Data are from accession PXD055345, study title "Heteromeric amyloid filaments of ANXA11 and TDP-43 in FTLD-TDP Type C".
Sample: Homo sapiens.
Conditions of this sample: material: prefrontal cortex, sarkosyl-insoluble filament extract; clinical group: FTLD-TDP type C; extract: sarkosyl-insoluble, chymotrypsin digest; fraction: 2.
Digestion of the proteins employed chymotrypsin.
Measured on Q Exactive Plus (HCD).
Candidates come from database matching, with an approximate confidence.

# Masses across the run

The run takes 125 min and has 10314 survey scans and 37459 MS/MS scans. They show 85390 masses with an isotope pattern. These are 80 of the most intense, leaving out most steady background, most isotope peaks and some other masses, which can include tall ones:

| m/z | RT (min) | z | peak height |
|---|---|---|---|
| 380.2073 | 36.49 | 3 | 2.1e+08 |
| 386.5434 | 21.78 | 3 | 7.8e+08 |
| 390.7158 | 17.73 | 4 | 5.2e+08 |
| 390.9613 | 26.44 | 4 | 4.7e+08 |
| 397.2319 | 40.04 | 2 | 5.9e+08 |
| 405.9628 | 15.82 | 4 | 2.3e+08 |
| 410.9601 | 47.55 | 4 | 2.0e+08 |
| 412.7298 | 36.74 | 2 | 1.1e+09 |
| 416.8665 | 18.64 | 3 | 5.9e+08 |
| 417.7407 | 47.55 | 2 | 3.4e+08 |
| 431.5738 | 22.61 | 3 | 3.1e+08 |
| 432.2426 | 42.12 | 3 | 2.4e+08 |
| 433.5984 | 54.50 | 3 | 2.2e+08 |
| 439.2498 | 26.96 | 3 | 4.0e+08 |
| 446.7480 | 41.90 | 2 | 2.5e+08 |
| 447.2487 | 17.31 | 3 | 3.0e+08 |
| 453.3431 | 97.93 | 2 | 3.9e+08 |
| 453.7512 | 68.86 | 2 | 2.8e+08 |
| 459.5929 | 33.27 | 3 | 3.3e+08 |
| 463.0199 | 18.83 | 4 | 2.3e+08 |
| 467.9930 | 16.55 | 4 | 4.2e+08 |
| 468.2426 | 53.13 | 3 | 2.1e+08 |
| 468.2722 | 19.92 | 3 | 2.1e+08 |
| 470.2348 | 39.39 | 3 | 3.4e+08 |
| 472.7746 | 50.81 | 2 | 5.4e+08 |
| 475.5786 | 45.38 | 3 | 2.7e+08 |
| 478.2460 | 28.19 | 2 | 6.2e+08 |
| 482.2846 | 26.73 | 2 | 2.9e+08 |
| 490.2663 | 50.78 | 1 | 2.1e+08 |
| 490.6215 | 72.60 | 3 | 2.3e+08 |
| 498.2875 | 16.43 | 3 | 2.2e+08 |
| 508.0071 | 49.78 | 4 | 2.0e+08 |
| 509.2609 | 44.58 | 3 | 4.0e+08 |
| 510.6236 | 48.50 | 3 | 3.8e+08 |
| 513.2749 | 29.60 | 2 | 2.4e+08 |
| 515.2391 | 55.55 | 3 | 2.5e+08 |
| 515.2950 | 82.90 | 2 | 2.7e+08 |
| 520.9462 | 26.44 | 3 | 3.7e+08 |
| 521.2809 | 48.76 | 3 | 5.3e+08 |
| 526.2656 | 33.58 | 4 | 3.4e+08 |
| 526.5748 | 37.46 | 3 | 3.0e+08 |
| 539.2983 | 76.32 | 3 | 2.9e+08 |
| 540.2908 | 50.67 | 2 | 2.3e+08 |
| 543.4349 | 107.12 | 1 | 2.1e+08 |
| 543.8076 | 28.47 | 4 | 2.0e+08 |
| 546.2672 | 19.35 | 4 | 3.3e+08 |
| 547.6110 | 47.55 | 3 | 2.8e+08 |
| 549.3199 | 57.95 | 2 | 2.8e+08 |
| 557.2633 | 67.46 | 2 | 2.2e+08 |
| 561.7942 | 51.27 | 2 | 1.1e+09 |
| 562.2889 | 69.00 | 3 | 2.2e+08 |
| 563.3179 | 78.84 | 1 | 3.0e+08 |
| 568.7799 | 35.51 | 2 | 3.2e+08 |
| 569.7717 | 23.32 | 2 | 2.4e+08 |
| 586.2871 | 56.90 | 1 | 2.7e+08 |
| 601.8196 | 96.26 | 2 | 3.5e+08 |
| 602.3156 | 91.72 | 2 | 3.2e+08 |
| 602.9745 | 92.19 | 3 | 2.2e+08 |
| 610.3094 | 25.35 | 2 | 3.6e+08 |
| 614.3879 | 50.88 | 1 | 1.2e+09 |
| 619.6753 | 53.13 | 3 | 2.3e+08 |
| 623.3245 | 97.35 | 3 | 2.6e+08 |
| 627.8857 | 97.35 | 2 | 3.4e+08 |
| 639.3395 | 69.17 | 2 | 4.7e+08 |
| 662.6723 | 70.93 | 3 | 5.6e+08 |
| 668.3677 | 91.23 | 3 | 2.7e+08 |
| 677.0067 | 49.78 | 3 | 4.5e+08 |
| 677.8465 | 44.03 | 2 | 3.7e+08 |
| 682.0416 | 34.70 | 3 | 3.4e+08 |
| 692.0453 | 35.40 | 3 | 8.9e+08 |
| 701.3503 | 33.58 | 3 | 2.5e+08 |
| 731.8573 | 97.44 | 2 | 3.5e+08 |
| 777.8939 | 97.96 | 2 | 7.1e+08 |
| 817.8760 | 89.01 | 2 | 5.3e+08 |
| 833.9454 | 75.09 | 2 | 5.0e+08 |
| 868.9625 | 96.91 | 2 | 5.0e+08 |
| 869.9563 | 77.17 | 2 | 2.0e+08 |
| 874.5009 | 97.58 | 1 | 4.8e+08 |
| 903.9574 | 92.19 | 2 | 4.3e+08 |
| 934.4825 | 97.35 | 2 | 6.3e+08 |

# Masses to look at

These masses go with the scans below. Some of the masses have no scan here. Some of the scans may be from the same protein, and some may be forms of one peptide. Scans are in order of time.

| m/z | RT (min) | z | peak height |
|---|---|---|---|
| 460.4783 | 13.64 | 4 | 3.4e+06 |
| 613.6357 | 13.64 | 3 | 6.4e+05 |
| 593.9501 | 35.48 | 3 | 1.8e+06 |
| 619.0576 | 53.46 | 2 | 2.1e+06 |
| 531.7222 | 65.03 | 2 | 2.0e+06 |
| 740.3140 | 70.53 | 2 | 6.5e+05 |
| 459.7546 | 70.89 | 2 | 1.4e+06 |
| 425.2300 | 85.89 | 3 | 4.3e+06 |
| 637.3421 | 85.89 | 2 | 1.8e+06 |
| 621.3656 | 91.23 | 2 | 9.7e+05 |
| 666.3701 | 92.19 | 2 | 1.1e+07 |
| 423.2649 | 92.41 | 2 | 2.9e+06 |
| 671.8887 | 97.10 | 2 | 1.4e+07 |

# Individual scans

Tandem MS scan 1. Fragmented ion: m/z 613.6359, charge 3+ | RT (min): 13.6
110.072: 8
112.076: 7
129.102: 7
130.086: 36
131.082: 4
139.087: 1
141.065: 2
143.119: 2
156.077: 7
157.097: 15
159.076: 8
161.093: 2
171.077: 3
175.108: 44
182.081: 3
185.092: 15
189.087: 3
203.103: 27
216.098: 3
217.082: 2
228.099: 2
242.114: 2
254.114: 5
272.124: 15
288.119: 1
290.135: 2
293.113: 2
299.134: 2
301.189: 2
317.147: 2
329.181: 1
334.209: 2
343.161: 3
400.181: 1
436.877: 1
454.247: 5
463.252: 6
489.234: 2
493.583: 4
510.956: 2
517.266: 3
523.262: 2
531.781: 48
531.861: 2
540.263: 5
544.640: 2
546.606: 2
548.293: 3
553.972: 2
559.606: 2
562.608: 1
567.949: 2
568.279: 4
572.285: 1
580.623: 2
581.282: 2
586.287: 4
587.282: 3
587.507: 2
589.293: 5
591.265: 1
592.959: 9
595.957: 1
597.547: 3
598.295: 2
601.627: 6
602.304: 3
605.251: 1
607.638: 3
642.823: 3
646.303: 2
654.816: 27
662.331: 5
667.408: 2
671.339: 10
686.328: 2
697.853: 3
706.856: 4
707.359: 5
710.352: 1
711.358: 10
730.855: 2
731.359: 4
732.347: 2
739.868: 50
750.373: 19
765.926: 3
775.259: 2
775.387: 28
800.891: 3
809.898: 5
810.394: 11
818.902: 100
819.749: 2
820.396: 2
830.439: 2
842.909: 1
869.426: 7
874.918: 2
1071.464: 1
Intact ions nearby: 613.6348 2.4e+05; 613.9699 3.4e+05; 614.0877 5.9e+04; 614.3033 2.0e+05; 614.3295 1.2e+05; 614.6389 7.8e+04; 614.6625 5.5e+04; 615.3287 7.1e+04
Possible sequences:
- TTSAGIMDHEEARRKH: 99%
Source protein: Small ribosomal subunit protein uS8 (RPS15A, P62244)
Interpreted peaks: {"immonium H": 110.072, "int(SA-CO)": 131.082, "int(SA-H2O)": 141.065, "y_1": 156.077, "int(SA)": 159.076, "int(TS-CO)": 161.093, "int(TS-H2O)": 171.077, "a_2": 175.108, "b_2-H2O": 185.092, "int(TS)": 189.087, "b_2": 203.103, "int(SAG)": 216.098, "b_3-H2O": 272.124, "b_3": 290.135, "int(TSAG)": 317.147, "int(SAGI)": 329.181, "y_5++": 334.209, "b_4-H2O": 343.161, "b_5-H2O": 400.181, "y_7-H2O++": 454.247, "y_7++": 463.252, "y_8++": 531.781, "y_9++": 589.293, "prec-H2O+++": 607.638, "y_10-NH3++": 646.303, "y_10++": 654.816, "y_5": 667.408, "y_11++": 711.358, "y_12-H2O++": 730.855, "y_12-NH3++": 731.359, "y_12++": 739.868, "y_13++": 775.387, "y_14-H2O++": 809.898, "y_14-NH3++": 810.394, "y_14++": 818.902, "y_15++": 869.426}

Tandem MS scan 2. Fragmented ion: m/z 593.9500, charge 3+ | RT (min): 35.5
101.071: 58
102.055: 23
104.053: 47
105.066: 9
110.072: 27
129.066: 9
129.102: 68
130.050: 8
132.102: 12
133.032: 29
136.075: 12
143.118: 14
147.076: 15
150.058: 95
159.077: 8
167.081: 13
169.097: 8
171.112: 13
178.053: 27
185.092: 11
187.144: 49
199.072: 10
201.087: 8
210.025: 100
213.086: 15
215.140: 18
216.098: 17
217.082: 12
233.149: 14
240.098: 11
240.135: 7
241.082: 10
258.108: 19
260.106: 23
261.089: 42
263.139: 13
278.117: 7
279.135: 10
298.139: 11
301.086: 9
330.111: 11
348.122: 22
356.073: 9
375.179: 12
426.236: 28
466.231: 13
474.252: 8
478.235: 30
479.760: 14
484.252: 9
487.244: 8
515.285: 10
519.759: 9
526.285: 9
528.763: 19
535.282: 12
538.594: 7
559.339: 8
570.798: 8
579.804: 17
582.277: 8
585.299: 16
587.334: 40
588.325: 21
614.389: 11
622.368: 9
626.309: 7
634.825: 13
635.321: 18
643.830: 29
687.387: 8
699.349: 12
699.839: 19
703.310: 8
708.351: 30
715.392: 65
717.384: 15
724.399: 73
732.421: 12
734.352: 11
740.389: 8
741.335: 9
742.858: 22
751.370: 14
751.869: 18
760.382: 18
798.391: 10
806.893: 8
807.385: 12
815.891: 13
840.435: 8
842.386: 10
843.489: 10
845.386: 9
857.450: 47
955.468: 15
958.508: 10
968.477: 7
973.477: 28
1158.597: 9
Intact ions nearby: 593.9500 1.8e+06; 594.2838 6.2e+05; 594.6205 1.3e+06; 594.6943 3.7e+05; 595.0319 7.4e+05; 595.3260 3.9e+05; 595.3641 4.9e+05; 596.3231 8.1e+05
Possible sequences:
- MSRVLQKDAEQESQM: 99%
Source protein: Guided entry of tail-anchored proteins factor 1 (GET1, O00258)
Interpreted peaks: {"immonium Q": 101.071, "immonium E": 102.055, "immonium M": 104.053, "y_1": 150.058, "y_2-H2O": 260.106, "y_2-NH3": 261.089, "y_2": 278.117, "y_3-NH3": 348.122, "b_3": 375.179, "b_4": 474.252, "b_8++": 479.760, "b_9++": 515.285, "a_5": 559.339, "b_10-H2O++": 570.798, "b_10++": 579.804, "b_5": 587.334, "b_11-H2O++": 634.825, "b_11-NH3++": 635.321, "b_11++": 643.830, "b_12-H2O++": 699.349, "b_12-NH3++": 699.839, "b_12++": 708.351, "b_6": 715.392, "b_13-H2O++": 742.858, "b_13++": 751.869, "b_14-H2O++": 806.893, "b_14-NH3++": 807.385, "b_14++": 815.891, "b_7": 843.489, "b_8": 958.508, "b_10": 1158.597}

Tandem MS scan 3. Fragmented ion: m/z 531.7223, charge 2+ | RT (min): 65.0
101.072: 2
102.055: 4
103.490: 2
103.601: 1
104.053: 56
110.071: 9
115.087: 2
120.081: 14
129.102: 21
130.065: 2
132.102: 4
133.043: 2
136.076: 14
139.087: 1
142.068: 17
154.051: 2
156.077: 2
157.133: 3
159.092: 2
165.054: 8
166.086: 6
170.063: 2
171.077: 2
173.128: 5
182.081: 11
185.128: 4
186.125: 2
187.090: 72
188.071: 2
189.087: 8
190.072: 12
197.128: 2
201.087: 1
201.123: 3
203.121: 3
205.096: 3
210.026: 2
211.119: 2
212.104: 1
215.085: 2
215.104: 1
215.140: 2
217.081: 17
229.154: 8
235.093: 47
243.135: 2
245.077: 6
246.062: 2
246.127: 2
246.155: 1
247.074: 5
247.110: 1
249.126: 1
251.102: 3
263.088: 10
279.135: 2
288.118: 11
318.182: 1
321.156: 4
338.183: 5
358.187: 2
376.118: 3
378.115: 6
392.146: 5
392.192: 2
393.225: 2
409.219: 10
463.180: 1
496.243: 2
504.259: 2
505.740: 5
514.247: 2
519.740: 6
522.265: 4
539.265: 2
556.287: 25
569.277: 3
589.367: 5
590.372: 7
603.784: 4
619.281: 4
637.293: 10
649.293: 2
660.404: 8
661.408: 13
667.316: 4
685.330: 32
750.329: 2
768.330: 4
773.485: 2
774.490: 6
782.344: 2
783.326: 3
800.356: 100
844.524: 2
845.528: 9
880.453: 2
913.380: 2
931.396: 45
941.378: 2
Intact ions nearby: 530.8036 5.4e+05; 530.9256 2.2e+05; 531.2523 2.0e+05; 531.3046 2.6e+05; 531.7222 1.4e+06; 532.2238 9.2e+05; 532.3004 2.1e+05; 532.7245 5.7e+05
Possible sequences:
- MMDEFARY: 99%
Source protein: Guided entry of tail-anchored proteins factor 1 (GET1, O00258)
Interpreted peaks: {"immonium E": 102.055, "immonium M": 104.053, "immonium F": 120.081, "immonium Y": 136.076, "y_1": 182.081, "a_2": 235.093, "b_2-H2O": 245.077, "int(MD)": 247.074, "b_2": 263.088, "y_2-NH3": 321.156, "y_2": 338.183, "int(MDE)": 376.118, "b_3": 378.115, "int(DEF)": 392.146, "y_3-NH3": 392.192, "y_3": 409.219, "int(DEFA)": 463.180, "int(EFAR)": 504.259, "y_4-NH3": 539.265, "y_4": 556.287, "y_5-H2O": 667.316, "y_5": 685.330, "y_6-H2O": 782.344, "y_6-NH3": 783.326, "y_6": 800.356, "y_7-H2O": 913.380, "y_7": 931.396}

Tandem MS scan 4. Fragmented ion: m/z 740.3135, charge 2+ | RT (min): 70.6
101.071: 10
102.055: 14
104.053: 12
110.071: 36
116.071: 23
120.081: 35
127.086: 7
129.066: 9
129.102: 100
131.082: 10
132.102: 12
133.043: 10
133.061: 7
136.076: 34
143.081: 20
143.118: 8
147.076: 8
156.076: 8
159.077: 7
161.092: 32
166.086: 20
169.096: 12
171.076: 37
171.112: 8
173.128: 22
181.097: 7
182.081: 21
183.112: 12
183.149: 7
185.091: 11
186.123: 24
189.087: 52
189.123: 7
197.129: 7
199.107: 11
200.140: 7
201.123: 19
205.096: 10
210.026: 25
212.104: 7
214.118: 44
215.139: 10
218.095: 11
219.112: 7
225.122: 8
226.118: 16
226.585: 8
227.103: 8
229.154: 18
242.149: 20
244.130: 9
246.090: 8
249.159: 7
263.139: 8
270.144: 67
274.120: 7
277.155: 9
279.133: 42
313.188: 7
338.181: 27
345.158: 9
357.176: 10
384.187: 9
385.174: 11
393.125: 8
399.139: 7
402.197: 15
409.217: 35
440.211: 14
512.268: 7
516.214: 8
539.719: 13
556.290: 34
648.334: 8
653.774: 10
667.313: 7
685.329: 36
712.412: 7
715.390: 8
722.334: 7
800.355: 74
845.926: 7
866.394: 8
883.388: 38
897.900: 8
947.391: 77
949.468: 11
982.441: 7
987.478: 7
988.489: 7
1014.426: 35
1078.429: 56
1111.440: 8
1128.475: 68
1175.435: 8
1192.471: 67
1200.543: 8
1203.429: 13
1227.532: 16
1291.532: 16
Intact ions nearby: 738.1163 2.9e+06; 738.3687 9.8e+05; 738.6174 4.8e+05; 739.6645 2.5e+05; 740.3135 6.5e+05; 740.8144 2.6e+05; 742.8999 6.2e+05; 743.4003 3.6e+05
Relative to scan 3, this peptide measures about 417.18 Da heavier. The peaks in common include that scan's y_1, y_2, y_3, y_4, y_5 and y_6.
Possible sequences:
- STVNMM[Oxidation]DEFARY: 99%
Source protein: Guided entry of tail-anchored proteins factor 1 (GET1, O00258)
Interpreted peaks: {"immonium E": 102.055, "immonium M": 104.053, "immonium F": 120.081, "immonium Y": 136.076, "a_2": 161.092, "b_2-H2O": 171.076, "int(TV-CO)": 173.128, "y_1": 182.081, "int(TV-H2O)": 183.112, "int(VN-CO)": 186.123, "b_2": 189.087, "int(TV)": 201.123, "int(VN)": 214.118, "int(NM-CO)": 218.095, "int(FA)": 219.112, "int(NM)": 246.090, "b_3-H2O": 270.144, "y_2": 338.181, "int(VNM)": 345.158, "b_4-H2O": 384.187, "b_4-NH3": 385.174, "int(NMM[Oxidation])": 393.125, "b_4": 402.197, "y_3": 409.217, "b_5-NH3": 516.214, "y_8++": 539.719, "y_4": 556.290, "y_5-H2O": 667.313, "y_5": 685.329, "y_6": 800.355, "y_7-CH4SO": 883.388, "y_7": 947.391, "y_8-CH4SO": 1014.426, "y_8": 1078.429, "y_9-CH4SO": 1128.475, "y_9": 1192.471, "y_10": 1291.532}

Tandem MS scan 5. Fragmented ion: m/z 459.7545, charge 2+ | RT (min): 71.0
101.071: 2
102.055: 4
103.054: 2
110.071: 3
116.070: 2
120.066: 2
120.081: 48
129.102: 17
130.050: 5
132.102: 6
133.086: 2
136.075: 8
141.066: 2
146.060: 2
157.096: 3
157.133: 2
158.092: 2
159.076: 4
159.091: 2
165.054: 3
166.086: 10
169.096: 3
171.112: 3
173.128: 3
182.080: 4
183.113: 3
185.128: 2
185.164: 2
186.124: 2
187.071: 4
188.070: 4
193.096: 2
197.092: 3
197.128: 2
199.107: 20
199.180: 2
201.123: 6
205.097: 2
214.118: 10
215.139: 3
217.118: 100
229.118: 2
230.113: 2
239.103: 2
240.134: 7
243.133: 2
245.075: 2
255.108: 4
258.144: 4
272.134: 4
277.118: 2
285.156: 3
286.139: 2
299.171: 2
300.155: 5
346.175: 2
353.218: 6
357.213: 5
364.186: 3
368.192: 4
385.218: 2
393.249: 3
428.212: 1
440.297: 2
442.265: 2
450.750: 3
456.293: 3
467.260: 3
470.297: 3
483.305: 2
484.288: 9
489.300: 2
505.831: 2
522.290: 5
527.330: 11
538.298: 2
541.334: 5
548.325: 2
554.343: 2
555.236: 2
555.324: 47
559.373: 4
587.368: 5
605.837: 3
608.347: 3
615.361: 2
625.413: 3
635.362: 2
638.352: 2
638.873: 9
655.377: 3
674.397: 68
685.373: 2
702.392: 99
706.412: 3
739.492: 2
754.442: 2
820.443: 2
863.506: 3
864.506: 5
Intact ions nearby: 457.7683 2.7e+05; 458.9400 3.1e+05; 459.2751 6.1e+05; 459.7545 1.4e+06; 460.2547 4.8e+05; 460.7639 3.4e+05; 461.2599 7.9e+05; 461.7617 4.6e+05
Possible sequences:
- DRLVAFPT: 99%
Source protein: Guided entry of tail-anchored proteins factor 1 (GET1, O00258)
Interpreted peaks: {"y_1-H2O": 102.055, "y_1": 120.066, "immonium F": 120.081, "int(VA)": 171.112, "y_2-H2O": 199.107, "y_2": 217.118, "b_2-NH3": 255.108, "b_2": 272.134, "y_3-H2O": 346.175, "y_3": 364.186, "b_3-NH3": 368.192, "b_3": 385.218, "int(RLVA)": 440.297, "prec-H2O++": 450.750, "a_4": 456.293, "b_4-NH3": 467.260, "b_4": 484.288, "a_5": 527.330, "b_5-NH3": 538.298, "b_5": 555.324, "a_6": 674.397, "b_6": 702.392}

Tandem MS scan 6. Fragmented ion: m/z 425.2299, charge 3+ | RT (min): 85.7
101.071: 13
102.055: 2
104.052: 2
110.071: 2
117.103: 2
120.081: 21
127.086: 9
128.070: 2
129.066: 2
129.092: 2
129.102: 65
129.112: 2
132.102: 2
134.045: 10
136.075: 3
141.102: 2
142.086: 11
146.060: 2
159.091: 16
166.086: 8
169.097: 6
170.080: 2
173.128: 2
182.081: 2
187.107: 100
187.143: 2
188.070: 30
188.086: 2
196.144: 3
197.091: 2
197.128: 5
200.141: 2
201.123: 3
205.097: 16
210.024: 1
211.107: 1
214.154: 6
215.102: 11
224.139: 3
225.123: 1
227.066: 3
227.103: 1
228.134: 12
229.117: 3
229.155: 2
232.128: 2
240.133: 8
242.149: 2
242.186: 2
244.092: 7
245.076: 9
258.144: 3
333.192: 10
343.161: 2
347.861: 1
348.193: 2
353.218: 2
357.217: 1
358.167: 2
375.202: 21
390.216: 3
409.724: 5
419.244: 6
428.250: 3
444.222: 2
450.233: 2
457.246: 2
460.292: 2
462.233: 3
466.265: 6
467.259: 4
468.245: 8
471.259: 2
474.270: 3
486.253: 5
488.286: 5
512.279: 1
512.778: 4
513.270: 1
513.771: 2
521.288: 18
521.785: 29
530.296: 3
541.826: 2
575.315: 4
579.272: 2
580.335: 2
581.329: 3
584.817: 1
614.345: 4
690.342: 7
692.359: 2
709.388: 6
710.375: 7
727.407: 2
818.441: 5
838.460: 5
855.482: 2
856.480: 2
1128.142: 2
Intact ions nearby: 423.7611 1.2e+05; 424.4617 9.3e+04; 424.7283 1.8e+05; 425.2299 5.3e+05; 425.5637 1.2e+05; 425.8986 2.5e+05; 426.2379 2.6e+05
Possible sequences:
- DVQLKDLEKW: 99%
Source protein: Small ribosomal subunit protein uS8 (RPS15A, P62244)
Interpreted peaks: {"immonium Q": 101.071, "immonium E": 102.055, "immonium W": 159.091, "a_2": 187.107, "b_2-H2O": 197.091, "y_1": 205.097, "b_2": 215.102, "y_2": 333.192, "b_3": 343.161, "y_6++": 409.724, "y_3-H2O": 444.222, "y_3": 462.233, "y_7++": 466.265, "int(KDLE)": 486.253, "y_8-H2O++": 521.288, "y_8-NH3++": 521.785, "y_8++": 530.296, "y_4": 575.315, "y_5": 690.342, "y_6": 818.441}

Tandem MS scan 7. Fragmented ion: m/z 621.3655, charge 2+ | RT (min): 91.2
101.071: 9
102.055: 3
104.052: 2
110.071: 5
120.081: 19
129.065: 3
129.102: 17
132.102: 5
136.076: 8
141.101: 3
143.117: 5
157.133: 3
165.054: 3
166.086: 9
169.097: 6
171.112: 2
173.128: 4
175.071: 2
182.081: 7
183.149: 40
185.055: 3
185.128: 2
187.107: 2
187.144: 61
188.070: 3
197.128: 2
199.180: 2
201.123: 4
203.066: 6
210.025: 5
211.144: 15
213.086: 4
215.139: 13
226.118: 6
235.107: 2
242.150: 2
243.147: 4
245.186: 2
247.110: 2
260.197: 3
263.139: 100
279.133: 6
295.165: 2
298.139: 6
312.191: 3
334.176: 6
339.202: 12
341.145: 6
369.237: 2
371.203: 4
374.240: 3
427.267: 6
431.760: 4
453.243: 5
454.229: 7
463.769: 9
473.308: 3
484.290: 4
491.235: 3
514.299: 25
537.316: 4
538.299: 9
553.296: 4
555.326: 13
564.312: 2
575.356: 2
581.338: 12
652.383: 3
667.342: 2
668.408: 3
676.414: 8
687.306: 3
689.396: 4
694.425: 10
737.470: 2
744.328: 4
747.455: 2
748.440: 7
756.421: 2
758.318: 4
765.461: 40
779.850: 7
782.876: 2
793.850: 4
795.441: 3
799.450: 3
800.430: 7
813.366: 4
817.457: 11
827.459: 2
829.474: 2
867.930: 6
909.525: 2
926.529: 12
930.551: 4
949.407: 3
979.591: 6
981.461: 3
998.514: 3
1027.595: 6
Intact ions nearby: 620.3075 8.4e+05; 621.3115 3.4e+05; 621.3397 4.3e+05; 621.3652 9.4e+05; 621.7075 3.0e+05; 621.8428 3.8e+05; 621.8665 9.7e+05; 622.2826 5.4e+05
Possible sequences:
- TLPIQNKLAPF: 90%
Interpreted peaks: {"immonium Q": 101.071, "immonium F": 120.081, "y_1": 166.086, "a_2": 187.144, "b_2-H2O": 197.128, "b_2": 215.139, "y_2": 263.139, "b_3": 312.191, "y_3": 334.176, "int(PIQ)": 339.202, "int(QNK)": 371.203, "int(NKLA)": 427.267, "int(PIQN)": 453.243, "int(IQNK)": 484.290, "y_9++": 514.299, "y_5": 575.356, "int(PIQNK)": 581.338, "y_6": 689.396, "int(PIQNKL)": 694.425, "y_7-NH3": 800.430, "y_7": 817.457, "b_9": 979.591, "y_9": 1027.595}

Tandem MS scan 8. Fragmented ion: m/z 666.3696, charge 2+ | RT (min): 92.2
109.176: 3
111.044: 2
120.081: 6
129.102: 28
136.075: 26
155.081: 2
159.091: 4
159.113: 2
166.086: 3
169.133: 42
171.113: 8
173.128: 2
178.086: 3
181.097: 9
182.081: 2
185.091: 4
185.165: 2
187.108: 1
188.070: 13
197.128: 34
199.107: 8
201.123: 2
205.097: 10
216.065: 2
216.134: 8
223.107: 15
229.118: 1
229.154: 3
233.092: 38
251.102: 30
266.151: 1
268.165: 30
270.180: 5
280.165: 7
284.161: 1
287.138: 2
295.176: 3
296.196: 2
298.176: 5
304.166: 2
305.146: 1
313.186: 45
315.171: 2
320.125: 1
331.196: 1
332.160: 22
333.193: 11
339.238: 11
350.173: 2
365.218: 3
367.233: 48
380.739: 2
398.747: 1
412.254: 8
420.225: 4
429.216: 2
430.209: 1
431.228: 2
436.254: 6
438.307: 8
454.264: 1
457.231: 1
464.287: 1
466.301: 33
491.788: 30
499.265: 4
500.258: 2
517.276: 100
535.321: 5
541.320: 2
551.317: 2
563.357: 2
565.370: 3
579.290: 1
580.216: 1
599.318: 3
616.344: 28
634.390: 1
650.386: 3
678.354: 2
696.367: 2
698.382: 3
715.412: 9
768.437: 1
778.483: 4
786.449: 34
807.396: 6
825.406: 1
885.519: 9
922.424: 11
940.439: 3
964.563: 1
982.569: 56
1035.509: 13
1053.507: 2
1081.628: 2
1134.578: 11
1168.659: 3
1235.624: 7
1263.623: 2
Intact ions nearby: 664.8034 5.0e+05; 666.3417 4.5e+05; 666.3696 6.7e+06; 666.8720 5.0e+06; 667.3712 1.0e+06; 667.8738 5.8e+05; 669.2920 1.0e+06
Possible sequences:
- YSVPVAVVPSKW: 99%
Source protein: Guided entry of tail-anchored proteins factor 1 (GET1, O00258)
Interpreted peaks: {"immonium Y": 136.075, "immonium W": 159.091, "int(SV-CO)": 159.113, "int(VP-CO)": 169.133, "int(VA)": 171.113, "int(PS)": 185.091, "int(SV)": 187.108, "int(VP)": 197.128, "y_1": 205.097, "int(SK)": 216.134, "a_2": 223.107, "b_2-H2O": 233.092, "b_2": 251.102, "int(SVP-H2O)": 266.151, "int(PVA)": 268.165, "int(VAV)": 270.180, "int(SVP)": 284.161, "int(PSK-H2O)": 295.176, "int(VPV)": 296.196, "int(PSK)": 313.186, "b_3-H2O": 332.160, "y_2": 333.193, "b_3": 350.173, "int(VPVA)": 367.233, "int(VPSK)": 412.254, "y_3": 420.225, "b_4-H2O": 429.216, "int(PVAVV)": 466.301, "y_9++": 491.788, "y_4-H2O": 499.265, "y_4": 517.276, "y_10++": 541.320, "int(PVAVVP)": 563.357, "b_6-H2O": 599.318, "y_5": 616.344, "b_7-H2O": 698.382, "y_6": 715.412, "y_7-H2O": 768.437, "y_7": 786.449, "y_8": 885.519, "y_9-H2O": 964.563, "y_9": 982.569, "y_10": 1081.628, "y_11": 1168.659}

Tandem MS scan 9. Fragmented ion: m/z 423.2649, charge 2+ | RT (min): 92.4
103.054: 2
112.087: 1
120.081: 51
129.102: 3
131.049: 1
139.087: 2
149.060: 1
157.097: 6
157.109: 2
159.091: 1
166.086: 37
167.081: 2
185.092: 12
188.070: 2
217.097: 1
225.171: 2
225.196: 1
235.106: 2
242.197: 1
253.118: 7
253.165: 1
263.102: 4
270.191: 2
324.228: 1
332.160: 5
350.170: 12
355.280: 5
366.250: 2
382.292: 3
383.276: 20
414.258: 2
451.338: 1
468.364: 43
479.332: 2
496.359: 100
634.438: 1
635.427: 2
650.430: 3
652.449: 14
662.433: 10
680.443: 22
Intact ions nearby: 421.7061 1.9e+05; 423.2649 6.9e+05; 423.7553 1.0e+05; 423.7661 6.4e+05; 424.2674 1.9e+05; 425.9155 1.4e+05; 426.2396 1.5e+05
Possible sequences:
- RILLPSF: 99%
Source protein: Guided entry of tail-anchored proteins factor 1 (GET1, O00258) (or a close relative)
Interpreted peaks: {"immonium R-NH3": 112.087, "immonium F": 120.081, "int(PS-CO)": 157.097, "y_1": 166.086, "int(PS-H2O)": 167.081, "int(PS)": 185.092, "y_2-H2O": 235.106, "a_2": 242.197, "y_2": 253.118, "b_2-NH3": 253.165, "b_2": 270.191, "int(LLP)": 324.228, "y_3-H2O": 332.160, "y_3": 350.170, "a_3": 355.280, "b_3-NH3": 366.250, "b_3": 383.276, "prec-H2O++": 414.258, "a_4": 468.364, "b_4-NH3": 479.332, "b_4": 496.359, "a_6": 652.449, "b_6-H2O": 662.433, "b_6": 680.443}

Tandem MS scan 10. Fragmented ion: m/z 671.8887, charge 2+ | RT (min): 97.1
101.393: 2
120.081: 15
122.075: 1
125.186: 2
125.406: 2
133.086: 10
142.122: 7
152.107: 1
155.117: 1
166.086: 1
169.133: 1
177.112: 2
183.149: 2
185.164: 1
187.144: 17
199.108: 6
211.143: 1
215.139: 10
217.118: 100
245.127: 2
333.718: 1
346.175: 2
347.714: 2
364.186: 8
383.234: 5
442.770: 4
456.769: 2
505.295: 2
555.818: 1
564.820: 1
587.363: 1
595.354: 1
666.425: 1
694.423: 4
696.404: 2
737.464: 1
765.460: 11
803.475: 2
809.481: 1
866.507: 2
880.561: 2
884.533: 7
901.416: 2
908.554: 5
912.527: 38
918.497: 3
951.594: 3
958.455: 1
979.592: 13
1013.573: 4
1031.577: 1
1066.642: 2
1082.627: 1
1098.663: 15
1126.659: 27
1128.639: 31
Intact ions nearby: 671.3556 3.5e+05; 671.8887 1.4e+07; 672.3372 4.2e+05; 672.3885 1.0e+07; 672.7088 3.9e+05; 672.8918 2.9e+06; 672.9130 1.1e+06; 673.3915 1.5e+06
Against scan 5, this peptide measures about 424.27 Da heavier. Shared peaks include that scan's y_2 and y_3. Moved by the same mass: scan 5's b_2 to 696.404 (b_6 here), b_3 to 809.481 (b_7 here), b_4 to 908.554 (b_8 here), b_5 to 979.592 (b_9 here), b_6 to 1126.659 (b_10 here).
Possible sequences:
- ITPLDRLVAFPT: 99%
Source protein: Guided entry of tail-anchored proteins factor 1 (GET1, O00258)
Interpreted peaks: {"immonium F": 120.081, "int(PL-CO)": 183.149, "a_2": 187.144, "y_2-H2O": 199.108, "int(PL)": 211.143, "b_2": 215.139, "y_2": 217.118, "int(FP)": 245.127, "y_3-H2O": 346.175, "y_3": 364.186, "y_10-H2O++": 555.818, "y_10++": 564.820, "int(PLDRL)": 595.354, "int(PLDRLV)": 694.423, "b_6": 696.404, "y_7": 803.475, "b_7": 809.481, "a_8": 880.561, "b_8": 908.554, "y_8": 918.497, "a_9": 951.594, "b_9": 979.592, "y_9-H2O": 1013.573, "y_9": 1031.577, "a_10": 1098.663, "b_10": 1126.659, "y_10": 1128.639}

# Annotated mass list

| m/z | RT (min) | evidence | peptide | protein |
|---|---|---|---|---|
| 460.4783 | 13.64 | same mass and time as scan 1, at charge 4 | TTSAGIMDHEEARRKH | RPS15A |
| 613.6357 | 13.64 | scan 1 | TTSAGIMDHEEARRKH | RPS15A |
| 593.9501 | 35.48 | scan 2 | MSRVLQKDAEQESQM | GET1 |
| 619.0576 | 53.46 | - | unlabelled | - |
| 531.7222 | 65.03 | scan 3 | MMDEFARY | GET1 |
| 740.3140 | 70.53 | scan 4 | STVNMM[Oxidation]DEFARY | GET1 |
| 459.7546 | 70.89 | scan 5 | DRLVAFPT | GET1 |
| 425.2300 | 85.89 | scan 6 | DVQLKDLEKW | RPS15A |
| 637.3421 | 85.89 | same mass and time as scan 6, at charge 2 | DVQLKDLEKW | RPS15A |
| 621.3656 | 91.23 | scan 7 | TLPIQNKLAPF | - |
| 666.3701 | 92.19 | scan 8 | YSVPVAVVPSKW | GET1 |
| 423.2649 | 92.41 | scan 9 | RILLPSF | GET1 (or a close relative) |
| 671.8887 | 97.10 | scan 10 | ITPLDRLVAFPT | GET1 |

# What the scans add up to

- Scans 1 and 6: 2 peptides of Small ribosomal subunit protein uS8 (RPS15A, P62244). These scans cover residues 80-89 and 105-120 of its 130 residues.
- Scans 2, 3, 4, 5, 8, 9 and 10: 7 peptides of Guided entry of tail-anchored proteins factor 1 (GET1, O00258). These scans cover residues 25-31, 35-49, 61-72 and 124-147 of its 174 residues. 1 of the peptides could also come from a close relative.